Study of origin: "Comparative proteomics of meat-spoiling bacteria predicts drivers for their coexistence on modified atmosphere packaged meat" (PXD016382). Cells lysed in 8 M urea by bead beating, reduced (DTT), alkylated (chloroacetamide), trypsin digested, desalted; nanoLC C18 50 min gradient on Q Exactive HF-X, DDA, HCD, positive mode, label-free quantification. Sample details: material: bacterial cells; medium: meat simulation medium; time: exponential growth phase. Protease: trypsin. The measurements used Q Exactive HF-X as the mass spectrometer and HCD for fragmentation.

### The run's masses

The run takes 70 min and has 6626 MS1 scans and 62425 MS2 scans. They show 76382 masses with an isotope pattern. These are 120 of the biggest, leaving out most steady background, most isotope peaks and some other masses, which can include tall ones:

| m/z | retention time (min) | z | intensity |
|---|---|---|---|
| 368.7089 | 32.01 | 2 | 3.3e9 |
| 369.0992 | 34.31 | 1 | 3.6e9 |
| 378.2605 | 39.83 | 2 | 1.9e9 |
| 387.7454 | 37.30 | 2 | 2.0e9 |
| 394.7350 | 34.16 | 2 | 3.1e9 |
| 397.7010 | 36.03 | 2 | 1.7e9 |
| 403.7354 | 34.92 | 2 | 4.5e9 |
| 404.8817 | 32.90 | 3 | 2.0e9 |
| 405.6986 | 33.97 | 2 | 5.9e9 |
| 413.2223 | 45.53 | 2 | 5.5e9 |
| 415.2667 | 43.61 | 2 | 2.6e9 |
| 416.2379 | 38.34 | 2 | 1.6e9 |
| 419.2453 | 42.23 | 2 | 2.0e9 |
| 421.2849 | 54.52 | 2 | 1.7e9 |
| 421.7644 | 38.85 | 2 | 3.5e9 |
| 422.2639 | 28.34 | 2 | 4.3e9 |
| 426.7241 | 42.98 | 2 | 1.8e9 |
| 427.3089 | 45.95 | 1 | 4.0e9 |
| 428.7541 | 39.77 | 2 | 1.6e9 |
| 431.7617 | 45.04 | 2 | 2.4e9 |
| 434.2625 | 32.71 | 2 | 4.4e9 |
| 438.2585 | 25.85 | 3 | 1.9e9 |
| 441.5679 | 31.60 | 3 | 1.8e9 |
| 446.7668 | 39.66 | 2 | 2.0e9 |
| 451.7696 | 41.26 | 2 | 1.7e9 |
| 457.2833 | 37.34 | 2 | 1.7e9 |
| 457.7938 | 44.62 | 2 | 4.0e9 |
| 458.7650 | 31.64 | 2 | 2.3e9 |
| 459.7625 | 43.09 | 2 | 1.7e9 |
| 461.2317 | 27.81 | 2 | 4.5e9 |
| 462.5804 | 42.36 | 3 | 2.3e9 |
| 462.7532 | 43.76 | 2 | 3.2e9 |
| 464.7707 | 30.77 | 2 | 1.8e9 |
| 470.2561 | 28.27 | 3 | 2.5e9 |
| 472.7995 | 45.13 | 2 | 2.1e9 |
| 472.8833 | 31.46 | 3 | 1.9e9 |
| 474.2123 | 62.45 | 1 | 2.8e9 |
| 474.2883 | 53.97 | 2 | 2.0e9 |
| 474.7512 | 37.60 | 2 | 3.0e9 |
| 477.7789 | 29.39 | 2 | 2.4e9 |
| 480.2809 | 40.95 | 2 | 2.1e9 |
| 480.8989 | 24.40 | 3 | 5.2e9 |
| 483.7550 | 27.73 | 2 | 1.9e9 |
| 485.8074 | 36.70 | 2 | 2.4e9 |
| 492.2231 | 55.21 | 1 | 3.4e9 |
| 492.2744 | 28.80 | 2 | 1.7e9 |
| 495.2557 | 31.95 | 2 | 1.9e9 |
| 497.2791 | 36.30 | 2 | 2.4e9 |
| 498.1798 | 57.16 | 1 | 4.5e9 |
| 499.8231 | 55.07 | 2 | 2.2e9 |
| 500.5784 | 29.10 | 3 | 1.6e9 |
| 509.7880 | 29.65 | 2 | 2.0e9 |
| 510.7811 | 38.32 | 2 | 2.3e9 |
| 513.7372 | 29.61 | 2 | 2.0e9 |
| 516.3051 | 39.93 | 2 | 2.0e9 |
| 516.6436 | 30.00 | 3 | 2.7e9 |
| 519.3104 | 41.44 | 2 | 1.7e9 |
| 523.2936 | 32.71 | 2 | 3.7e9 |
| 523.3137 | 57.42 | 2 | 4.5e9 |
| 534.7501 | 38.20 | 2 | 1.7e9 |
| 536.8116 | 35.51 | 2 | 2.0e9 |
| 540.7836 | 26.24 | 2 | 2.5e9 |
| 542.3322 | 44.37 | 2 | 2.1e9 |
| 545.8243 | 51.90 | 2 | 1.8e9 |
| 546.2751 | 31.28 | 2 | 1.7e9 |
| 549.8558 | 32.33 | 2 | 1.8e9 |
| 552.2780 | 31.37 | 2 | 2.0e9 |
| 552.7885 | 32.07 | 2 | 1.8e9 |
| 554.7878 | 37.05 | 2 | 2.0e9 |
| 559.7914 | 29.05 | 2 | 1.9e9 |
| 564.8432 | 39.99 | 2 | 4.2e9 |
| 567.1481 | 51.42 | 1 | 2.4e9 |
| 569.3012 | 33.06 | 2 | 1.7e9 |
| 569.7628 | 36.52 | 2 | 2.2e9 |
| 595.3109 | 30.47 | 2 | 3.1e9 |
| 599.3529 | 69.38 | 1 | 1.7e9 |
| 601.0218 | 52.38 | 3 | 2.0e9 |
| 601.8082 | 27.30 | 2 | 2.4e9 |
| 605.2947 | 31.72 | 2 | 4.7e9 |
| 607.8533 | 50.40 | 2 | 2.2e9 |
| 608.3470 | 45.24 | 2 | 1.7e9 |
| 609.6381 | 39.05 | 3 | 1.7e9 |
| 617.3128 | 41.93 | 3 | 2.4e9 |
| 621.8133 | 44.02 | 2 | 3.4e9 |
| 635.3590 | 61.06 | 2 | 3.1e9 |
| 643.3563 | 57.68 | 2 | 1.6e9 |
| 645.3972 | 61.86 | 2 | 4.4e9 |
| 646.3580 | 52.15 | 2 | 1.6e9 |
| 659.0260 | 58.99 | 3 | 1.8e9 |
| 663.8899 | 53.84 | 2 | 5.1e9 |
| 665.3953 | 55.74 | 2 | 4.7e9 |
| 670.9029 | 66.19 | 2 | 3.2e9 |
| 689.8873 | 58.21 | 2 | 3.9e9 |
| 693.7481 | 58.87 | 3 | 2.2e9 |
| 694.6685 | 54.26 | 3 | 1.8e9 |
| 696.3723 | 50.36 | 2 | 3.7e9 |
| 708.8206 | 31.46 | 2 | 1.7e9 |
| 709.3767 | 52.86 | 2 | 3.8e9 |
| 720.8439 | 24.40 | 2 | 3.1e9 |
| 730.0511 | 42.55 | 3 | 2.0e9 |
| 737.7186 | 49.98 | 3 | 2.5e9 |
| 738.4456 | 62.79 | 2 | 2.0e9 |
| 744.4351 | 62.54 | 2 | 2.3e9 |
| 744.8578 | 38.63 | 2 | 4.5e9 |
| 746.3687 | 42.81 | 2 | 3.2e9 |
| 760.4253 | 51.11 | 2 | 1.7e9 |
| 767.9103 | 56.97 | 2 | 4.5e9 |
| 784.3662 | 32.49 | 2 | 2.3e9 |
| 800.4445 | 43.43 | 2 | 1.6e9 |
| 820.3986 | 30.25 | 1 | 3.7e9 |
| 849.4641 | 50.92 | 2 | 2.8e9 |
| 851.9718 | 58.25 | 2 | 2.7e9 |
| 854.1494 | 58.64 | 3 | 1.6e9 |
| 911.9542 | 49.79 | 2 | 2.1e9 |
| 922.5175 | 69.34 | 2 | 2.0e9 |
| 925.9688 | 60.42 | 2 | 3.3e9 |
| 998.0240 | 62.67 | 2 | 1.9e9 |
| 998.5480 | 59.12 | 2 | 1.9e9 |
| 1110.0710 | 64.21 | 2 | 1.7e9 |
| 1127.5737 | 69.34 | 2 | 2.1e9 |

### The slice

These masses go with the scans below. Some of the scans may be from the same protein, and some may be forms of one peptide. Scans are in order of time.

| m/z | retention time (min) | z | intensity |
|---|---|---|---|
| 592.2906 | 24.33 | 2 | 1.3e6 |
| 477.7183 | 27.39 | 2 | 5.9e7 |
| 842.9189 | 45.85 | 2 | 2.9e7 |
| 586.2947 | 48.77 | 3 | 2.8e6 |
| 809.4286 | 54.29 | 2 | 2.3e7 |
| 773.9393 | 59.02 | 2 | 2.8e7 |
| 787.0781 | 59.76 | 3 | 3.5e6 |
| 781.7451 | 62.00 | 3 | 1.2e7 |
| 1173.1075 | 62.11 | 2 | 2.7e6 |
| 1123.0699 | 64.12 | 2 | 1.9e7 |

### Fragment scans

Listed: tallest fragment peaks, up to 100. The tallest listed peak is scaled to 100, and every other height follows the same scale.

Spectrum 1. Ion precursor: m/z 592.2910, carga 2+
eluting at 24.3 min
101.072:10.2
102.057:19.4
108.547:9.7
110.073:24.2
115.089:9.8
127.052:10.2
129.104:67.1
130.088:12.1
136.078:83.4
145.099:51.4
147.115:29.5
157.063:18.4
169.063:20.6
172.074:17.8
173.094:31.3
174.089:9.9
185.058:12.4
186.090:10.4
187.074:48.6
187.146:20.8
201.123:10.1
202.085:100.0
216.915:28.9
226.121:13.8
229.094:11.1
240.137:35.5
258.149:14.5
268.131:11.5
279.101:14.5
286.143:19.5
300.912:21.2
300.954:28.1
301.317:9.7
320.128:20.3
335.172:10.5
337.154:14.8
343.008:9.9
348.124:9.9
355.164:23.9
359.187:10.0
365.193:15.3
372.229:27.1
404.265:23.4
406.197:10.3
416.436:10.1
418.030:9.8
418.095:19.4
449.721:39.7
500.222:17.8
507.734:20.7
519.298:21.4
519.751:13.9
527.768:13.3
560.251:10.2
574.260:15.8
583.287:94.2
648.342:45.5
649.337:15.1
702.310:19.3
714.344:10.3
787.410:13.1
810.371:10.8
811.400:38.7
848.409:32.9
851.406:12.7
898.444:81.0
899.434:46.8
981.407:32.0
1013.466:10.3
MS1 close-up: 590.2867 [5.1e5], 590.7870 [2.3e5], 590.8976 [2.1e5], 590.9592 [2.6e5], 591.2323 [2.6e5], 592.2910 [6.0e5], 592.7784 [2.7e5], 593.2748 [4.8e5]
Proposed peptide: EGVSYEDRTK, 99%
Ions assigned:
147.115,y1 +K
404.265,y3 +RT
519.298,y4 +D
648.342,y5 +E
811.400,y6 +Y
406.197,y6^2
898.444,y7 +S
449.721,y7^2
527.768,y9^2 +GV
187.074,b2 +EG
286.143,b3 +V
129.104,y1-H2O
130.088,y1-NH3
169.063,b2-H2O
268.131,b3-H2O
355.164,b4-H2O
102.057,a1
258.149,a3
583.287,prec-H2O^2
136.078,imm(Y)

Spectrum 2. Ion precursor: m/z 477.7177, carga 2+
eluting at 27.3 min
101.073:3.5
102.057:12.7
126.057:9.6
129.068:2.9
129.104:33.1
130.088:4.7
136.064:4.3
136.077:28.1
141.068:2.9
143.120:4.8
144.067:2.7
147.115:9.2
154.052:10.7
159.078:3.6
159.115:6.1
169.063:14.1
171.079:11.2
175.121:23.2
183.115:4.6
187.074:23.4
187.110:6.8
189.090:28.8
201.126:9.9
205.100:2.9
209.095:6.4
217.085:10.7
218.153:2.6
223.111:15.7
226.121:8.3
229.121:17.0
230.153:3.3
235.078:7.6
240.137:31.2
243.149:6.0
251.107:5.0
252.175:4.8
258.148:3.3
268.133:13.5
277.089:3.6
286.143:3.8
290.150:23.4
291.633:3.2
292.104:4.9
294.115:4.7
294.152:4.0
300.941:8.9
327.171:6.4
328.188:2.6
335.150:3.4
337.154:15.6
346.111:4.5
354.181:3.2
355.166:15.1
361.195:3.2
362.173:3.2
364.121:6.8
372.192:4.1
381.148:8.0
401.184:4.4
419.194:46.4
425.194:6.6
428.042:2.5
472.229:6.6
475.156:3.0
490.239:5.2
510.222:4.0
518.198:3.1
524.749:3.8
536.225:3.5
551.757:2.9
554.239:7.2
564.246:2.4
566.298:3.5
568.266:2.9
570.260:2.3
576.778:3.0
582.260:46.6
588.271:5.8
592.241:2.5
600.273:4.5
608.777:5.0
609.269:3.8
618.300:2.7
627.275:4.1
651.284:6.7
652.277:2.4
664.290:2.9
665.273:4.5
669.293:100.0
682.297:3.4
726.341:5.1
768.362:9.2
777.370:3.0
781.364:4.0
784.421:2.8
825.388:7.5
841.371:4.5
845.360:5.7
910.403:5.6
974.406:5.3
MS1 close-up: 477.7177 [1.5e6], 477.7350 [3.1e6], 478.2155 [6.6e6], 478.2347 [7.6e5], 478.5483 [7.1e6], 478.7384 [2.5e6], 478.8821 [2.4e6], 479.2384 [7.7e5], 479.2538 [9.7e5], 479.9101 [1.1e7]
Compared with scan 1, the neutral mass is about 229.15 Da lighter. The peaks in common include scan 1's b2 and b3. Shifted by that mass: scan 1's y3 to 175.121 (y1 here), y4 to 290.150 (y2 here), y5 to 419.194 (y3 here), y6 to 582.260 (y4 here), y7 to 669.293 (y5 here).
Proposed peptide: EGVSYEDR, 99%
Ions assigned:
175.121,y1 +R
290.150,y2 +D
419.194,y3 +E
582.260,y4 +Y
291.633,y4^2
669.293,y5 +S
335.150,y5^2
768.362,y6 +V
825.388,y7 +G
187.074,b2 +EG
286.143,b3 +V
401.184,y3-H2O
564.246,y4-H2O
651.284,y5-H2O
169.063,b2-H2O
268.133,b3-H2O
355.166,b4-H2O
102.057,a1
159.078,a2
258.148,a3
159.115,internal VS-CO
187.110,internal VS
223.111,internal SY-CO
251.107,internal SY
136.077,imm(Y)
Probable co-eluting peptide: SENKEYQEMM(+15.99)K (3+), giving y1 147.115, b2 217.085, y2 294.152, y3 425.194, y4 554.239, b5 588.271, y5 682.297, y6 845.360, y7 974.406

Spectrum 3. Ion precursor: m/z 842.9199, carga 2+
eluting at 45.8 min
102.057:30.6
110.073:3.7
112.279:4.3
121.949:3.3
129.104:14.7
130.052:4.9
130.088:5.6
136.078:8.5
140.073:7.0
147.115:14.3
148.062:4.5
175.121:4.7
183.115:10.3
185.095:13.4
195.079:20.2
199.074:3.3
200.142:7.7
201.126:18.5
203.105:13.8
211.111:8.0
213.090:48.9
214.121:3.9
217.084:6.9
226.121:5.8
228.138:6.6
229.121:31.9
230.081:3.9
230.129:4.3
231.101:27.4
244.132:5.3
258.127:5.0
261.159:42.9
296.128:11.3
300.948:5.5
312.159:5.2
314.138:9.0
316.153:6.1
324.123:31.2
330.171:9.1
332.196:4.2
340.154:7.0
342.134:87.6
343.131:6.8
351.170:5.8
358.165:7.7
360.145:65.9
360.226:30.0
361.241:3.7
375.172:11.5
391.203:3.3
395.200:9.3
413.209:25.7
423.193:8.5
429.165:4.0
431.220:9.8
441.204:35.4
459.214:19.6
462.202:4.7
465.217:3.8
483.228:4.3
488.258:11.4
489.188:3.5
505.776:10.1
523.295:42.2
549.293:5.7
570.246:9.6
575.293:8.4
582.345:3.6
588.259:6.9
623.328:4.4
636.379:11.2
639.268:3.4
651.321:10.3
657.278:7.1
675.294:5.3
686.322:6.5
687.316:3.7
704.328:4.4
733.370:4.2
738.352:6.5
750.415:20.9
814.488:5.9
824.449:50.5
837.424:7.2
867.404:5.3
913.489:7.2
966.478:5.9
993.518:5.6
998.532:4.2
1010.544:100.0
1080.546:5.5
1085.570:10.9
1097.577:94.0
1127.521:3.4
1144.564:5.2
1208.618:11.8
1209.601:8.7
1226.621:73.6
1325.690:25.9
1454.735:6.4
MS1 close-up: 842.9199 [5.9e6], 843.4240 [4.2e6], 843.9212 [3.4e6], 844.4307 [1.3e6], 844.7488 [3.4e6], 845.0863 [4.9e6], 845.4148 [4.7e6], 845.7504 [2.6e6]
Proposed peptide: ETEVESPYNLYVNK, 99%
Ions assigned:
147.115,y1 +K
261.159,y2 +N
360.226,y3 +V
523.295,y4 +Y
636.379,y5 +L
913.489,y7 +YN
1010.544,y8 +P
505.776,y8^2
1097.577,y9 +S
549.293,y9^2
1226.621,y10 +E
1325.690,y11 +V
1454.735,y12 +E
231.101,b2 +ET
360.145,b3 +E
459.214,b4 +V
588.259,b5 +E
675.294,b6 +S
129.104,y1-H2O
130.088,y1-NH3
244.132,y2-NH3
993.518,y8-NH3
1080.546,y9-NH3
1208.618,y10-H2O
1209.601,y10-NH3
213.090,b2-H2O
342.134,b3-H2O
441.204,b4-H2O
570.246,b5-H2O
657.278,b6-H2O
102.057,a1
203.105,a2
431.220,a4
185.095,internal SP
199.074,internal ES-H2O
200.142,internal NL-CO
201.126,internal EV-CO
211.111,internal EV-H2O
214.121,internal VN
217.084,internal ES
228.138,internal NL
229.121,internal EV
296.128,internal ESP-H2O
312.159,internal TEV-H2O
314.138,internal ESP
316.153,internal VES
330.171,internal TEV
340.154,internal EVE-H2O
358.165,internal EVE
375.172,internal PYN
391.203,internal YNL
413.209,internal VESP
462.202,internal SPYN
488.258,internal PYNL
651.321,internal PYNLY
136.078,imm(Y)

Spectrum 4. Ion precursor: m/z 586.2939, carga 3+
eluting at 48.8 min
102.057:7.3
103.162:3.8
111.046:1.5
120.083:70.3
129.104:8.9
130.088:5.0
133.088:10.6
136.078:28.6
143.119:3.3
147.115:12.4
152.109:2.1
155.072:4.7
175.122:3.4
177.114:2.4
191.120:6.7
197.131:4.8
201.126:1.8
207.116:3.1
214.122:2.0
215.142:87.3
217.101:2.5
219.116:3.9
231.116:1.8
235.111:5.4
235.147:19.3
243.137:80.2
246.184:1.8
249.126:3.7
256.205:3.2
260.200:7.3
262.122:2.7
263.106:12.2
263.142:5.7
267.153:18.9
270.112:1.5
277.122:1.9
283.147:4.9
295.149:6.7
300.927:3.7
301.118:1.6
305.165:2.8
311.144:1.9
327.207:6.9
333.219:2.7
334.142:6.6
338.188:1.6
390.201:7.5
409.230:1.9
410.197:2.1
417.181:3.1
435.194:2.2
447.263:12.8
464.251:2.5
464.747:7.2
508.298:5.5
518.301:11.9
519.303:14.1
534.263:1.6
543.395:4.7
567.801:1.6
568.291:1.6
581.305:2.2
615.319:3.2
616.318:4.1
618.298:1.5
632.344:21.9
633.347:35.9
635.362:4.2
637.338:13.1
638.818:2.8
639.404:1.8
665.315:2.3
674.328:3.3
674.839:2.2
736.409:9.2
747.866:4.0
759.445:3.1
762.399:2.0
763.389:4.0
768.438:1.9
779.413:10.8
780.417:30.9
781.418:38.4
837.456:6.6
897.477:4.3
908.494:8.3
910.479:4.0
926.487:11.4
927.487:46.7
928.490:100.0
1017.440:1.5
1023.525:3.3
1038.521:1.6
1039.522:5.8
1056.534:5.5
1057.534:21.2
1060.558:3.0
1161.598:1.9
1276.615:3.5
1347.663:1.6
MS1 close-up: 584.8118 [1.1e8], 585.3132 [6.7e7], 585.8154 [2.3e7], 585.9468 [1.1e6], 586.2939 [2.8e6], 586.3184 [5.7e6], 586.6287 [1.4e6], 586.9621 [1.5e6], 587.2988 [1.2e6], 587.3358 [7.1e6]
Proposed peptide: VYFADTYEEHLELK, 99%
Ions assigned:
147.115,y1 +K
260.200,y2 +L
768.438,y6
897.477,y7 +E
1060.558,y8 +Y
1161.598,y9 +T
581.305,y9^2
1276.615,y10 +D
638.818,y10^2
1347.663,y11 +A
674.328,y11^2
747.866,y12^2 +F
263.142,b2 +VY
129.104,y1-H2O
130.088,y1-NH3
665.315,y11-H2O^2
235.147,a2
102.057,imm(E)
120.083,imm(F)
136.078,imm(Y)
Probable co-eluting peptide: FDATVEVAYR (2+), giving y1 175.122, b2 263.106, b3 334.142, y2 338.188, b4 435.194, y4 508.298, b5 534.263, y5 637.338, y6 736.409, y7 837.456, y8 908.494, y9 1023.525

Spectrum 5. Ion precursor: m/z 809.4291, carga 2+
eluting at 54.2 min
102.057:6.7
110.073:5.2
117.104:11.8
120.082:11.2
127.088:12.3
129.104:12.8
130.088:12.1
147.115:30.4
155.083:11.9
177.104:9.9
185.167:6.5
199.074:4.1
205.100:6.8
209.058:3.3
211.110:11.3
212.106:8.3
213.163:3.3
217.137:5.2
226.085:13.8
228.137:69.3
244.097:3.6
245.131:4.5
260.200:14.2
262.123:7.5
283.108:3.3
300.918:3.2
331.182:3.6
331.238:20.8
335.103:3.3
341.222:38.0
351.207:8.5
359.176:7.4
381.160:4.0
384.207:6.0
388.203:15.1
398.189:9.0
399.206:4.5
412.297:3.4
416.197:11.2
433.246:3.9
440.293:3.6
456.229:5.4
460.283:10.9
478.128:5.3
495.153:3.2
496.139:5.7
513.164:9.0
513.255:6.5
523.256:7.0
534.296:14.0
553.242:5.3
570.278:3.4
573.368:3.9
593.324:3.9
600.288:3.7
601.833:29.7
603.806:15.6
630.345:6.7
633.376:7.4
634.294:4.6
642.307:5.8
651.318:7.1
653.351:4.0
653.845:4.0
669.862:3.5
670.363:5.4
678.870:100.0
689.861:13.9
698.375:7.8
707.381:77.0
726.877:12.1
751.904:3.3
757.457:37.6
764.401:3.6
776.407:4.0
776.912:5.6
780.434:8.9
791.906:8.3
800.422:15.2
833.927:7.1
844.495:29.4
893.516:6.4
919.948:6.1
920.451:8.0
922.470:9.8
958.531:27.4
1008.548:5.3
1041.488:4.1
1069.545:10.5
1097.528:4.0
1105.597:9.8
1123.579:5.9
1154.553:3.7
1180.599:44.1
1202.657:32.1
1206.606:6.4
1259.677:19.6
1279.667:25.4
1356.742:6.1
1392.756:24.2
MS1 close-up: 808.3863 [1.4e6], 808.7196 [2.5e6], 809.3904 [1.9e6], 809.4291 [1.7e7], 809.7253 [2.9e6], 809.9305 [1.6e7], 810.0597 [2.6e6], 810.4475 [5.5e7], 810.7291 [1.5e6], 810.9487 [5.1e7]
Proposed peptide: GFGPGPFNSPSLEAIK, 99%
Ions assigned:
147.115,y1 +K
260.200,y2 +I
331.238,y3 +A
460.283,y4 +E
573.368,y5 +L
757.457,y7 +PS
844.495,y8 +S
958.531,y9 +N
1105.597,y10 +F
1202.657,y11 +P
601.833,y11^2
1259.677,y12 +G
630.345,y12^2
1356.742,y13 +P
678.870,y13^2
707.381,y14^2 +G
205.100,b2 +GF
262.123,b3 +G
359.176,b4 +P
416.197,b5 +G
513.255,b6 +P
129.104,y1-H2O
130.088,y1-NH3
593.324,y11-NH3^2
669.862,y13-H2O^2
670.363,y13-NH3^2
698.375,y14-H2O^2
398.189,b5-H2O
642.307,b7-H2O
177.104,a2
331.182,a4
388.203,a5
800.422,prec-H2O^2
127.088,internal GP-CO
155.083,internal GP
212.106,internal GPG
217.137,internal PF-CO
245.131,internal PF
399.206,internal PGPF
600.288,internal PGPFNS
102.057,imm(E)
120.082,imm(F)

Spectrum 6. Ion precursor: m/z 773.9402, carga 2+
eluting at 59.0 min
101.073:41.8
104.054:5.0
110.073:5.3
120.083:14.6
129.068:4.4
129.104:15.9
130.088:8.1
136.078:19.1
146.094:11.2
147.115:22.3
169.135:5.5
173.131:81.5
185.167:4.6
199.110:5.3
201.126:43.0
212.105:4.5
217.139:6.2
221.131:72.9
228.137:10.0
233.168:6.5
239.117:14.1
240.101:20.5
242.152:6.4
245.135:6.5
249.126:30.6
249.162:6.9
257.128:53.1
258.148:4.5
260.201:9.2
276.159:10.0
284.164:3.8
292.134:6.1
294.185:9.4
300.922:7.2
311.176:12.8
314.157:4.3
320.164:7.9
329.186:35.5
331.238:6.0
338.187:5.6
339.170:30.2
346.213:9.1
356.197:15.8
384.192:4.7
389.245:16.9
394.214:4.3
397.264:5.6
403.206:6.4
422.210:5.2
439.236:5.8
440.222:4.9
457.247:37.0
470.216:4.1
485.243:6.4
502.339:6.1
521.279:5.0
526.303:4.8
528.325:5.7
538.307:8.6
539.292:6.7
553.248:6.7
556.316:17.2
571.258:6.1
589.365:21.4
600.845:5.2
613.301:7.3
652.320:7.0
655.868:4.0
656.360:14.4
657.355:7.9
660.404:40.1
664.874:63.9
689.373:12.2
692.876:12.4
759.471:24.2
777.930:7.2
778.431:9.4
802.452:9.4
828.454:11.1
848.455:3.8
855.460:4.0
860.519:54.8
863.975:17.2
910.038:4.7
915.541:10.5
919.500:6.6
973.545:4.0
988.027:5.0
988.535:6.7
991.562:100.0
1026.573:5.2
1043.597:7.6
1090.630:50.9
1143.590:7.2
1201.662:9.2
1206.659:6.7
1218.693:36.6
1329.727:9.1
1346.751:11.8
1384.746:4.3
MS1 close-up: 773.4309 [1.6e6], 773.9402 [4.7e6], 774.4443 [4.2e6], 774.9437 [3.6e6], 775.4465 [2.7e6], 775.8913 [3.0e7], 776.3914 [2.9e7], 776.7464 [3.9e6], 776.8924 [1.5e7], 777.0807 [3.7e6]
Proposed peptide: TVQQVMTVASLLEK, 99%
Ions assigned:
147.115,y1 +K
276.159,y2 +E
389.245,y3 +L
589.365,y5 +SL
660.404,y6 +A
759.471,y7 +V
860.519,y8 +T
991.562,y9 +M
1090.630,y10 +V
1218.693,y11 +Q
1346.751,y12 +Q
201.126,b2 +TV
329.186,b3 +Q
457.247,b4 +Q
556.316,b5 +V
129.104,y1-H2O
130.088,y1-NH3
258.148,y2-H2O
973.545,y9-H2O
1201.662,y11-NH3
600.845,y11-H2O^2
1329.727,y12-NH3
664.874,y12-H2O^2
311.176,b3-H2O
439.236,b4-H2O
440.222,b4-NH3
538.307,b5-H2O
539.292,b5-NH3
173.131,a2
228.137,internal VQ
257.128,internal QQ
356.197,internal VQQ
403.206,internal MTVA
101.073,imm(Q)
104.054,imm(M)

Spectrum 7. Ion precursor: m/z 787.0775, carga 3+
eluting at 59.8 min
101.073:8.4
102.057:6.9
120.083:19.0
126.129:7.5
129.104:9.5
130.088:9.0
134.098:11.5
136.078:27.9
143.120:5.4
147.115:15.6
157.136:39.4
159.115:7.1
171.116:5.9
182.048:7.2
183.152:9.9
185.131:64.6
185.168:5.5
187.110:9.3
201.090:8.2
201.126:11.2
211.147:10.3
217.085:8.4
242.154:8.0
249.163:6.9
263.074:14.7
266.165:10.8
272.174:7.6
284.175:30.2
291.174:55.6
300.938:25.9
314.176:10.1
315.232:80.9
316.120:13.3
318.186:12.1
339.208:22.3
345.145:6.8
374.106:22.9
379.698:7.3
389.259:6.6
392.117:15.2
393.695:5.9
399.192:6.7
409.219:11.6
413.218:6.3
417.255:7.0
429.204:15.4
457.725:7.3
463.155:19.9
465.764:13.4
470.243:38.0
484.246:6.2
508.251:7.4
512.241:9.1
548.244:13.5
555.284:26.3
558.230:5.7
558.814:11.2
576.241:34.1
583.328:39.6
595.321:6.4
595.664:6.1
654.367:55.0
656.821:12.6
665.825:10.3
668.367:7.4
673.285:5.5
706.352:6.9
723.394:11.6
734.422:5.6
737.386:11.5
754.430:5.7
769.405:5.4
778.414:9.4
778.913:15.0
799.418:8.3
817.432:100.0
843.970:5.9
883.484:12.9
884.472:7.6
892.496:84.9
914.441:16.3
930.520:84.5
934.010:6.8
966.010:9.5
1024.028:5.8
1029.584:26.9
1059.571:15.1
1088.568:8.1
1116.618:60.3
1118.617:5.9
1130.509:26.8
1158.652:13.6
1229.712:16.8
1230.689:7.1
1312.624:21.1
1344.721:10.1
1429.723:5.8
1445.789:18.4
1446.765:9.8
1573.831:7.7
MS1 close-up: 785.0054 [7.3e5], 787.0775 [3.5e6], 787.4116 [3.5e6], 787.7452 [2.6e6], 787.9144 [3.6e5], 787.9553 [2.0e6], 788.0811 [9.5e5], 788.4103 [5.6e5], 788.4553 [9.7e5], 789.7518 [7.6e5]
Proposed peptide: IAEDM(+15.99)PLQTDISVLYALGEHK, 99%
Ions assigned:
147.115,y1 +K
284.175,y2 +H
413.218,y3 +E
470.243,y4 +G
583.328,y5 +L
654.367,y6 +A
817.432,y7 +Y
409.219,y7^2
930.520,y8 +L
465.764,y8^2
1029.584,y9 +V
1116.618,y10 +S
558.814,y10^2
1229.712,y11 +I
1344.721,y12 +D
1445.789,y13 +T
723.394,y13^2
1573.831,y14 +Q
843.970,y15^2 +L
892.496,y16^2 +P
966.010,y17^2 +M(+15.99)
185.131,b2 +IA
314.176,b3 +E
429.204,b4 +D
576.241,b5 +M(+15.99)
914.441,b8 +PLQ
1130.509,b10 +TD
1429.723,b13 +ISV
129.104,y1-H2O
130.088,y1-NH3
266.165,y2-H2O
799.418,y7-H2O
778.414,y14-H2O^2
778.913,y14-NH3^2
883.484,y16-H2O^2
934.010,y17-CH4SO^2
512.241,b5-CH4SO
558.230,b5-H2O
1312.624,b12-H2O
157.136,a2
548.244,a5
143.120,internal LG-CO
159.115,internal SV-CO
171.116,internal LG
183.152,internal PL-CO
187.110,internal SV
201.090,internal AE
201.126,internal IS
211.147,internal PL
217.085,internal TD
242.154,internal LQ
263.074,internal DM(+15.99)
316.120,internal AED
339.208,internal PLQ
345.145,internal QTD
374.106,internal EDM(+15.99)-H2O
392.117,internal EDM(+15.99)
463.155,internal AEDM(+15.99)
555.284,internal PLQTD
668.367,internal PLQTDI
101.073,imm(Q)
102.057,imm(E)
136.078,imm(Y)

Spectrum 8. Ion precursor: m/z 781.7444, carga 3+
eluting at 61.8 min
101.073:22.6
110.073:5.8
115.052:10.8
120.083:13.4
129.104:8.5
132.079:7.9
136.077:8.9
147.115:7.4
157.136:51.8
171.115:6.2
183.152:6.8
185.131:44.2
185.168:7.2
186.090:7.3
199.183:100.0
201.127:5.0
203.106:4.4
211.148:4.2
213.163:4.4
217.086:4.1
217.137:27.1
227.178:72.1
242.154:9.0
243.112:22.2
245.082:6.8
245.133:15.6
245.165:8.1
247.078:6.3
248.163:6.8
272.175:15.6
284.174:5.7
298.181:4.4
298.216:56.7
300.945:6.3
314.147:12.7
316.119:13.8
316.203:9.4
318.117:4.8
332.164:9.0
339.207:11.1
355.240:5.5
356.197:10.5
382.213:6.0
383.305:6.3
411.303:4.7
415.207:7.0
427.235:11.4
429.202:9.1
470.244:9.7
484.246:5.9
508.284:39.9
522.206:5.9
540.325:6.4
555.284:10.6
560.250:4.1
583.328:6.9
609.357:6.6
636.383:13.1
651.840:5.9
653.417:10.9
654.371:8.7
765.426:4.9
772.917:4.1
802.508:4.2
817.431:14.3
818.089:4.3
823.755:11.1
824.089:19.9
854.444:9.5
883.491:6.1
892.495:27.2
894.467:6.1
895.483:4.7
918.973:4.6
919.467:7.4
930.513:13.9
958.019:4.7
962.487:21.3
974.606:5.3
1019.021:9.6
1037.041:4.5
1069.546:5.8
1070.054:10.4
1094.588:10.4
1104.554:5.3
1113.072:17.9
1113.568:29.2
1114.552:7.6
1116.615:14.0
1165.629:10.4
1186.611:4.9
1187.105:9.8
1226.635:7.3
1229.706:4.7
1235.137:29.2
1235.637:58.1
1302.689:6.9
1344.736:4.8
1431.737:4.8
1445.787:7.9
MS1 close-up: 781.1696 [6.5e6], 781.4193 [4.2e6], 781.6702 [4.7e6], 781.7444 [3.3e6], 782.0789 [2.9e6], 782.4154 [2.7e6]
Against scan 7, the neutral mass is about 16.00 Da lighter. The peaks in common include that scan's y6, y7, y8, y10, y11, y12, y13 and y16^2. Moved by the same mass, divided by the ion's charge: scan 7's b5 to 560.250, y17^2 to 958.019.
Proposed peptide: IAEDMPLQTDISVLYALGEHK, 99%
Ions assigned:
147.115,y1 +K
284.174,y2 +H
470.244,y4 +GE
583.328,y5 +L
654.371,y6 +A
817.431,y7 +Y
930.513,y8 +L
1116.615,y10 +SV
1229.706,y11 +I
1344.736,y12 +D
1445.787,y13 +T
892.495,y16^2 +PLQ
958.019,y17^2 +M
185.131,b2 +IA
429.202,b4 +ED
560.250,b5 +M
129.104,y1-H2O
883.491,y16-H2O^2
157.136,a2
101.073,imm(Q)
110.073,imm(H)
136.077,imm(Y)
Probable co-eluting peptide: LIAIGGQPFSTLSEYLEHASIEEKPYTK (4+), giving b2 227.178, y2 248.163, b3 298.216, b4 411.303, y4 508.284, y5 636.383, y6 765.426, y7 894.467, y9 1094.588, y10 1165.629, y11 1302.689, y12 1431.737

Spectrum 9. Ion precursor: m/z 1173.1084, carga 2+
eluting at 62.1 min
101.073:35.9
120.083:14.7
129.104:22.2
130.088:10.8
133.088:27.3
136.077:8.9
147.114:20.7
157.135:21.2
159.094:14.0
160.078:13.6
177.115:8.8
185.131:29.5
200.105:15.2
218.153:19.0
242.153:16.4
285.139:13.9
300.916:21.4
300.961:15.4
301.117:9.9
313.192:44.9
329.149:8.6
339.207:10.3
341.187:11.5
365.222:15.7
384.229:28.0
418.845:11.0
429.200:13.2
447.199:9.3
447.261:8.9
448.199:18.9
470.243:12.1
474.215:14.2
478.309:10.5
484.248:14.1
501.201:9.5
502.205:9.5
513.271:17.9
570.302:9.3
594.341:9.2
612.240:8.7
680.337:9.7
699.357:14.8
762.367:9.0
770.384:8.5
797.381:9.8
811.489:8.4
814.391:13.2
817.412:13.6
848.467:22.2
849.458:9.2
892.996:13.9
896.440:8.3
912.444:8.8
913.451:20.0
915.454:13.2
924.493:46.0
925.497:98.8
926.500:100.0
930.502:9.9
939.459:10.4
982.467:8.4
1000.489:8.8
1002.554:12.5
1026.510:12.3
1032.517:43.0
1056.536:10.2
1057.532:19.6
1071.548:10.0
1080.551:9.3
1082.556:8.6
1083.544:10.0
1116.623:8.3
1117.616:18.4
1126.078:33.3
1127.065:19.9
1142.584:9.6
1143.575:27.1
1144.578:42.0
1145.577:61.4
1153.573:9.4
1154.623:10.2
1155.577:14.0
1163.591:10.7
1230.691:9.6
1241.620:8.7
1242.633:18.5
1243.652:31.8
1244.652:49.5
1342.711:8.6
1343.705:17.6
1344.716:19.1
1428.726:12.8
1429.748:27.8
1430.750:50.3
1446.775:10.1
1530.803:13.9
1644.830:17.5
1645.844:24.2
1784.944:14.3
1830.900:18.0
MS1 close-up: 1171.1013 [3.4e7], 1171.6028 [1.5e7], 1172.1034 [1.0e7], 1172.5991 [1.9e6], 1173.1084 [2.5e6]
Proposed peptide: IAEDMPLQ(+0.98)TDISVLYALGEHK at M+1, 60%; alternatively none of these, 40%
Ions assigned:
147.114,y1 +K
470.243,y4 +GEH
817.412,y7 +YAL
930.502,y8 +L
1116.623,y10 +SV
1344.716,y12 +DI
1784.944,y16
892.996,y16^2
1080.551,y19^2 +EDM
185.131,b2 +IA
429.200,b4 +ED
770.384,b7 +MPL
1000.489,b9 +Q(+0.98)T
129.104,y1-H2O
130.088,y1-NH3
1428.726,y13-NH3
1071.548,y19-H2O^2
982.467,b9-H2O
157.135,a2
1163.591,prec-H2O^2
136.077,imm(Y)

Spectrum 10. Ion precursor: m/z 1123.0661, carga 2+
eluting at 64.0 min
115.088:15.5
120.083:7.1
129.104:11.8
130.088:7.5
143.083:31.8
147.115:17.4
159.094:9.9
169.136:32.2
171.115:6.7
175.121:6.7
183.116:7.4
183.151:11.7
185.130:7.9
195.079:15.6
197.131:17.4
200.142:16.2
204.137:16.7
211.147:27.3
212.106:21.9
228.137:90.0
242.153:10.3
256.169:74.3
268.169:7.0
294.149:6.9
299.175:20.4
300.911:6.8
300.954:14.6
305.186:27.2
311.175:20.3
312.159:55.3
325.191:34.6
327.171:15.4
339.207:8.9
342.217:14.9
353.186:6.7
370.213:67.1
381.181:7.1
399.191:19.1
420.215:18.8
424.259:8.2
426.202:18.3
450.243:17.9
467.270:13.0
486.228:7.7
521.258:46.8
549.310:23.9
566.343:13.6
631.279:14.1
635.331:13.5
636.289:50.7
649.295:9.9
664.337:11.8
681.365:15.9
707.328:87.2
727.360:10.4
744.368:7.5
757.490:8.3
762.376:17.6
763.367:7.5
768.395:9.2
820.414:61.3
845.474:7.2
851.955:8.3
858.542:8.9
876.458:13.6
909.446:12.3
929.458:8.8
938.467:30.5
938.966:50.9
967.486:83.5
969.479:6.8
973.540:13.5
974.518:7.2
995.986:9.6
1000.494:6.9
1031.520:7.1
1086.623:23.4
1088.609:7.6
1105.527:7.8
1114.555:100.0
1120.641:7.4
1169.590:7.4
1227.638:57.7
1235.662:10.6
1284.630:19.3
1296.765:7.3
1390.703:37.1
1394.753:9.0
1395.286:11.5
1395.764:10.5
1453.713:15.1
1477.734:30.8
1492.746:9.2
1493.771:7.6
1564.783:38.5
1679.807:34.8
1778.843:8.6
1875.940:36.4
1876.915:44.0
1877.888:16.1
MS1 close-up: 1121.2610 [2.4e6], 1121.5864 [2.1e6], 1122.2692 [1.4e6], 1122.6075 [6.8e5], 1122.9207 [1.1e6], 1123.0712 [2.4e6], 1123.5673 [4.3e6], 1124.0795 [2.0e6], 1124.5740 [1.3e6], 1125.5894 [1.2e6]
Proposed peptide: AALNPVDSSYLFFLADTDTGK, 99%
Ions assigned:
147.115,y1 +K
204.137,y2 +G
305.186,y3 +T
420.215,y4 +D
521.258,y5 +T
636.289,y6 +D
707.328,y7 +A
820.414,y8 +L
967.486,y9 +F
1114.555,y10 +F
1227.638,y11 +L
1390.703,y12 +Y
1477.734,y13 +S
1564.783,y14 +S
1679.807,y15 +D
1875.940,y17 +PV
938.467,y17^2
143.083,b2 +AA
256.169,b3 +L
370.213,b4 +N
467.270,b5 +P
566.343,b6 +V
681.365,b7 +D
768.395,b8 +S
129.104,y1-H2O
130.088,y1-NH3
929.458,y17-H2O^2
353.186,b4-NH3
450.243,b5-NH3
549.310,b6-NH3
664.337,b7-NH3
1000.494,b10-H2O
115.088,a2
342.217,a4
169.136,internal PV-CO
185.130,internal AL
197.131,internal PV
200.142,internal LN-CO
212.106,internal NP
228.137,internal LN
299.175,internal ALN
311.175,internal NPV
312.159,internal PVD
325.191,internal LNP
399.191,internal PVDS
424.259,internal LNPV
426.202,internal NPVD
486.228,internal PVDSS
649.295,internal PVDSSY
120.083,imm(F)
938.966,y17^2 13C

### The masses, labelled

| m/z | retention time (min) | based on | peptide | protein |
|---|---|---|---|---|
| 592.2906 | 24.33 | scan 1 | EGVSYEDRTK | mltG |
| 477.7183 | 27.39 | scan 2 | EGVSYEDR | mltG |
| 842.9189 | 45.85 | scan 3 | ETEVESPYNLYVNK | mltG |
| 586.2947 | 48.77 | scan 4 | VYFADTYEEHLELK | mltG |
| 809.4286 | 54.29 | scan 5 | GFGPGPFNSPSLEAIK | mltG |
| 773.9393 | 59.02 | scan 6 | TVQQVMTVASLLEK | mltG |
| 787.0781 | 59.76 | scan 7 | IAEDM(+15.99)PLQTDISVLYALGEHK | mltG |
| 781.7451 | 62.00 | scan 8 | IAEDMPLQTDISVLYALGEHK | mltG |
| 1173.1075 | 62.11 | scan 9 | IAEDMPLQ(+0.98)TDISVLYALGEHK at M+1 (uncertain) | mltG, if the peptide is right |
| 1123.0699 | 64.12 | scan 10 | AALNPVDSSYLFFLADTDTGK | mltG |

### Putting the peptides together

- Scans 1, 2, 3, 4, 5, 6, 7, 8 and 10: 8 peptides of Endolytic murein transglycosylase (mltG, A0AAW9K061). These scans cover residues 252-275, 284-304 and 311-375 of its 385 residues. Scan 9 may belong here too.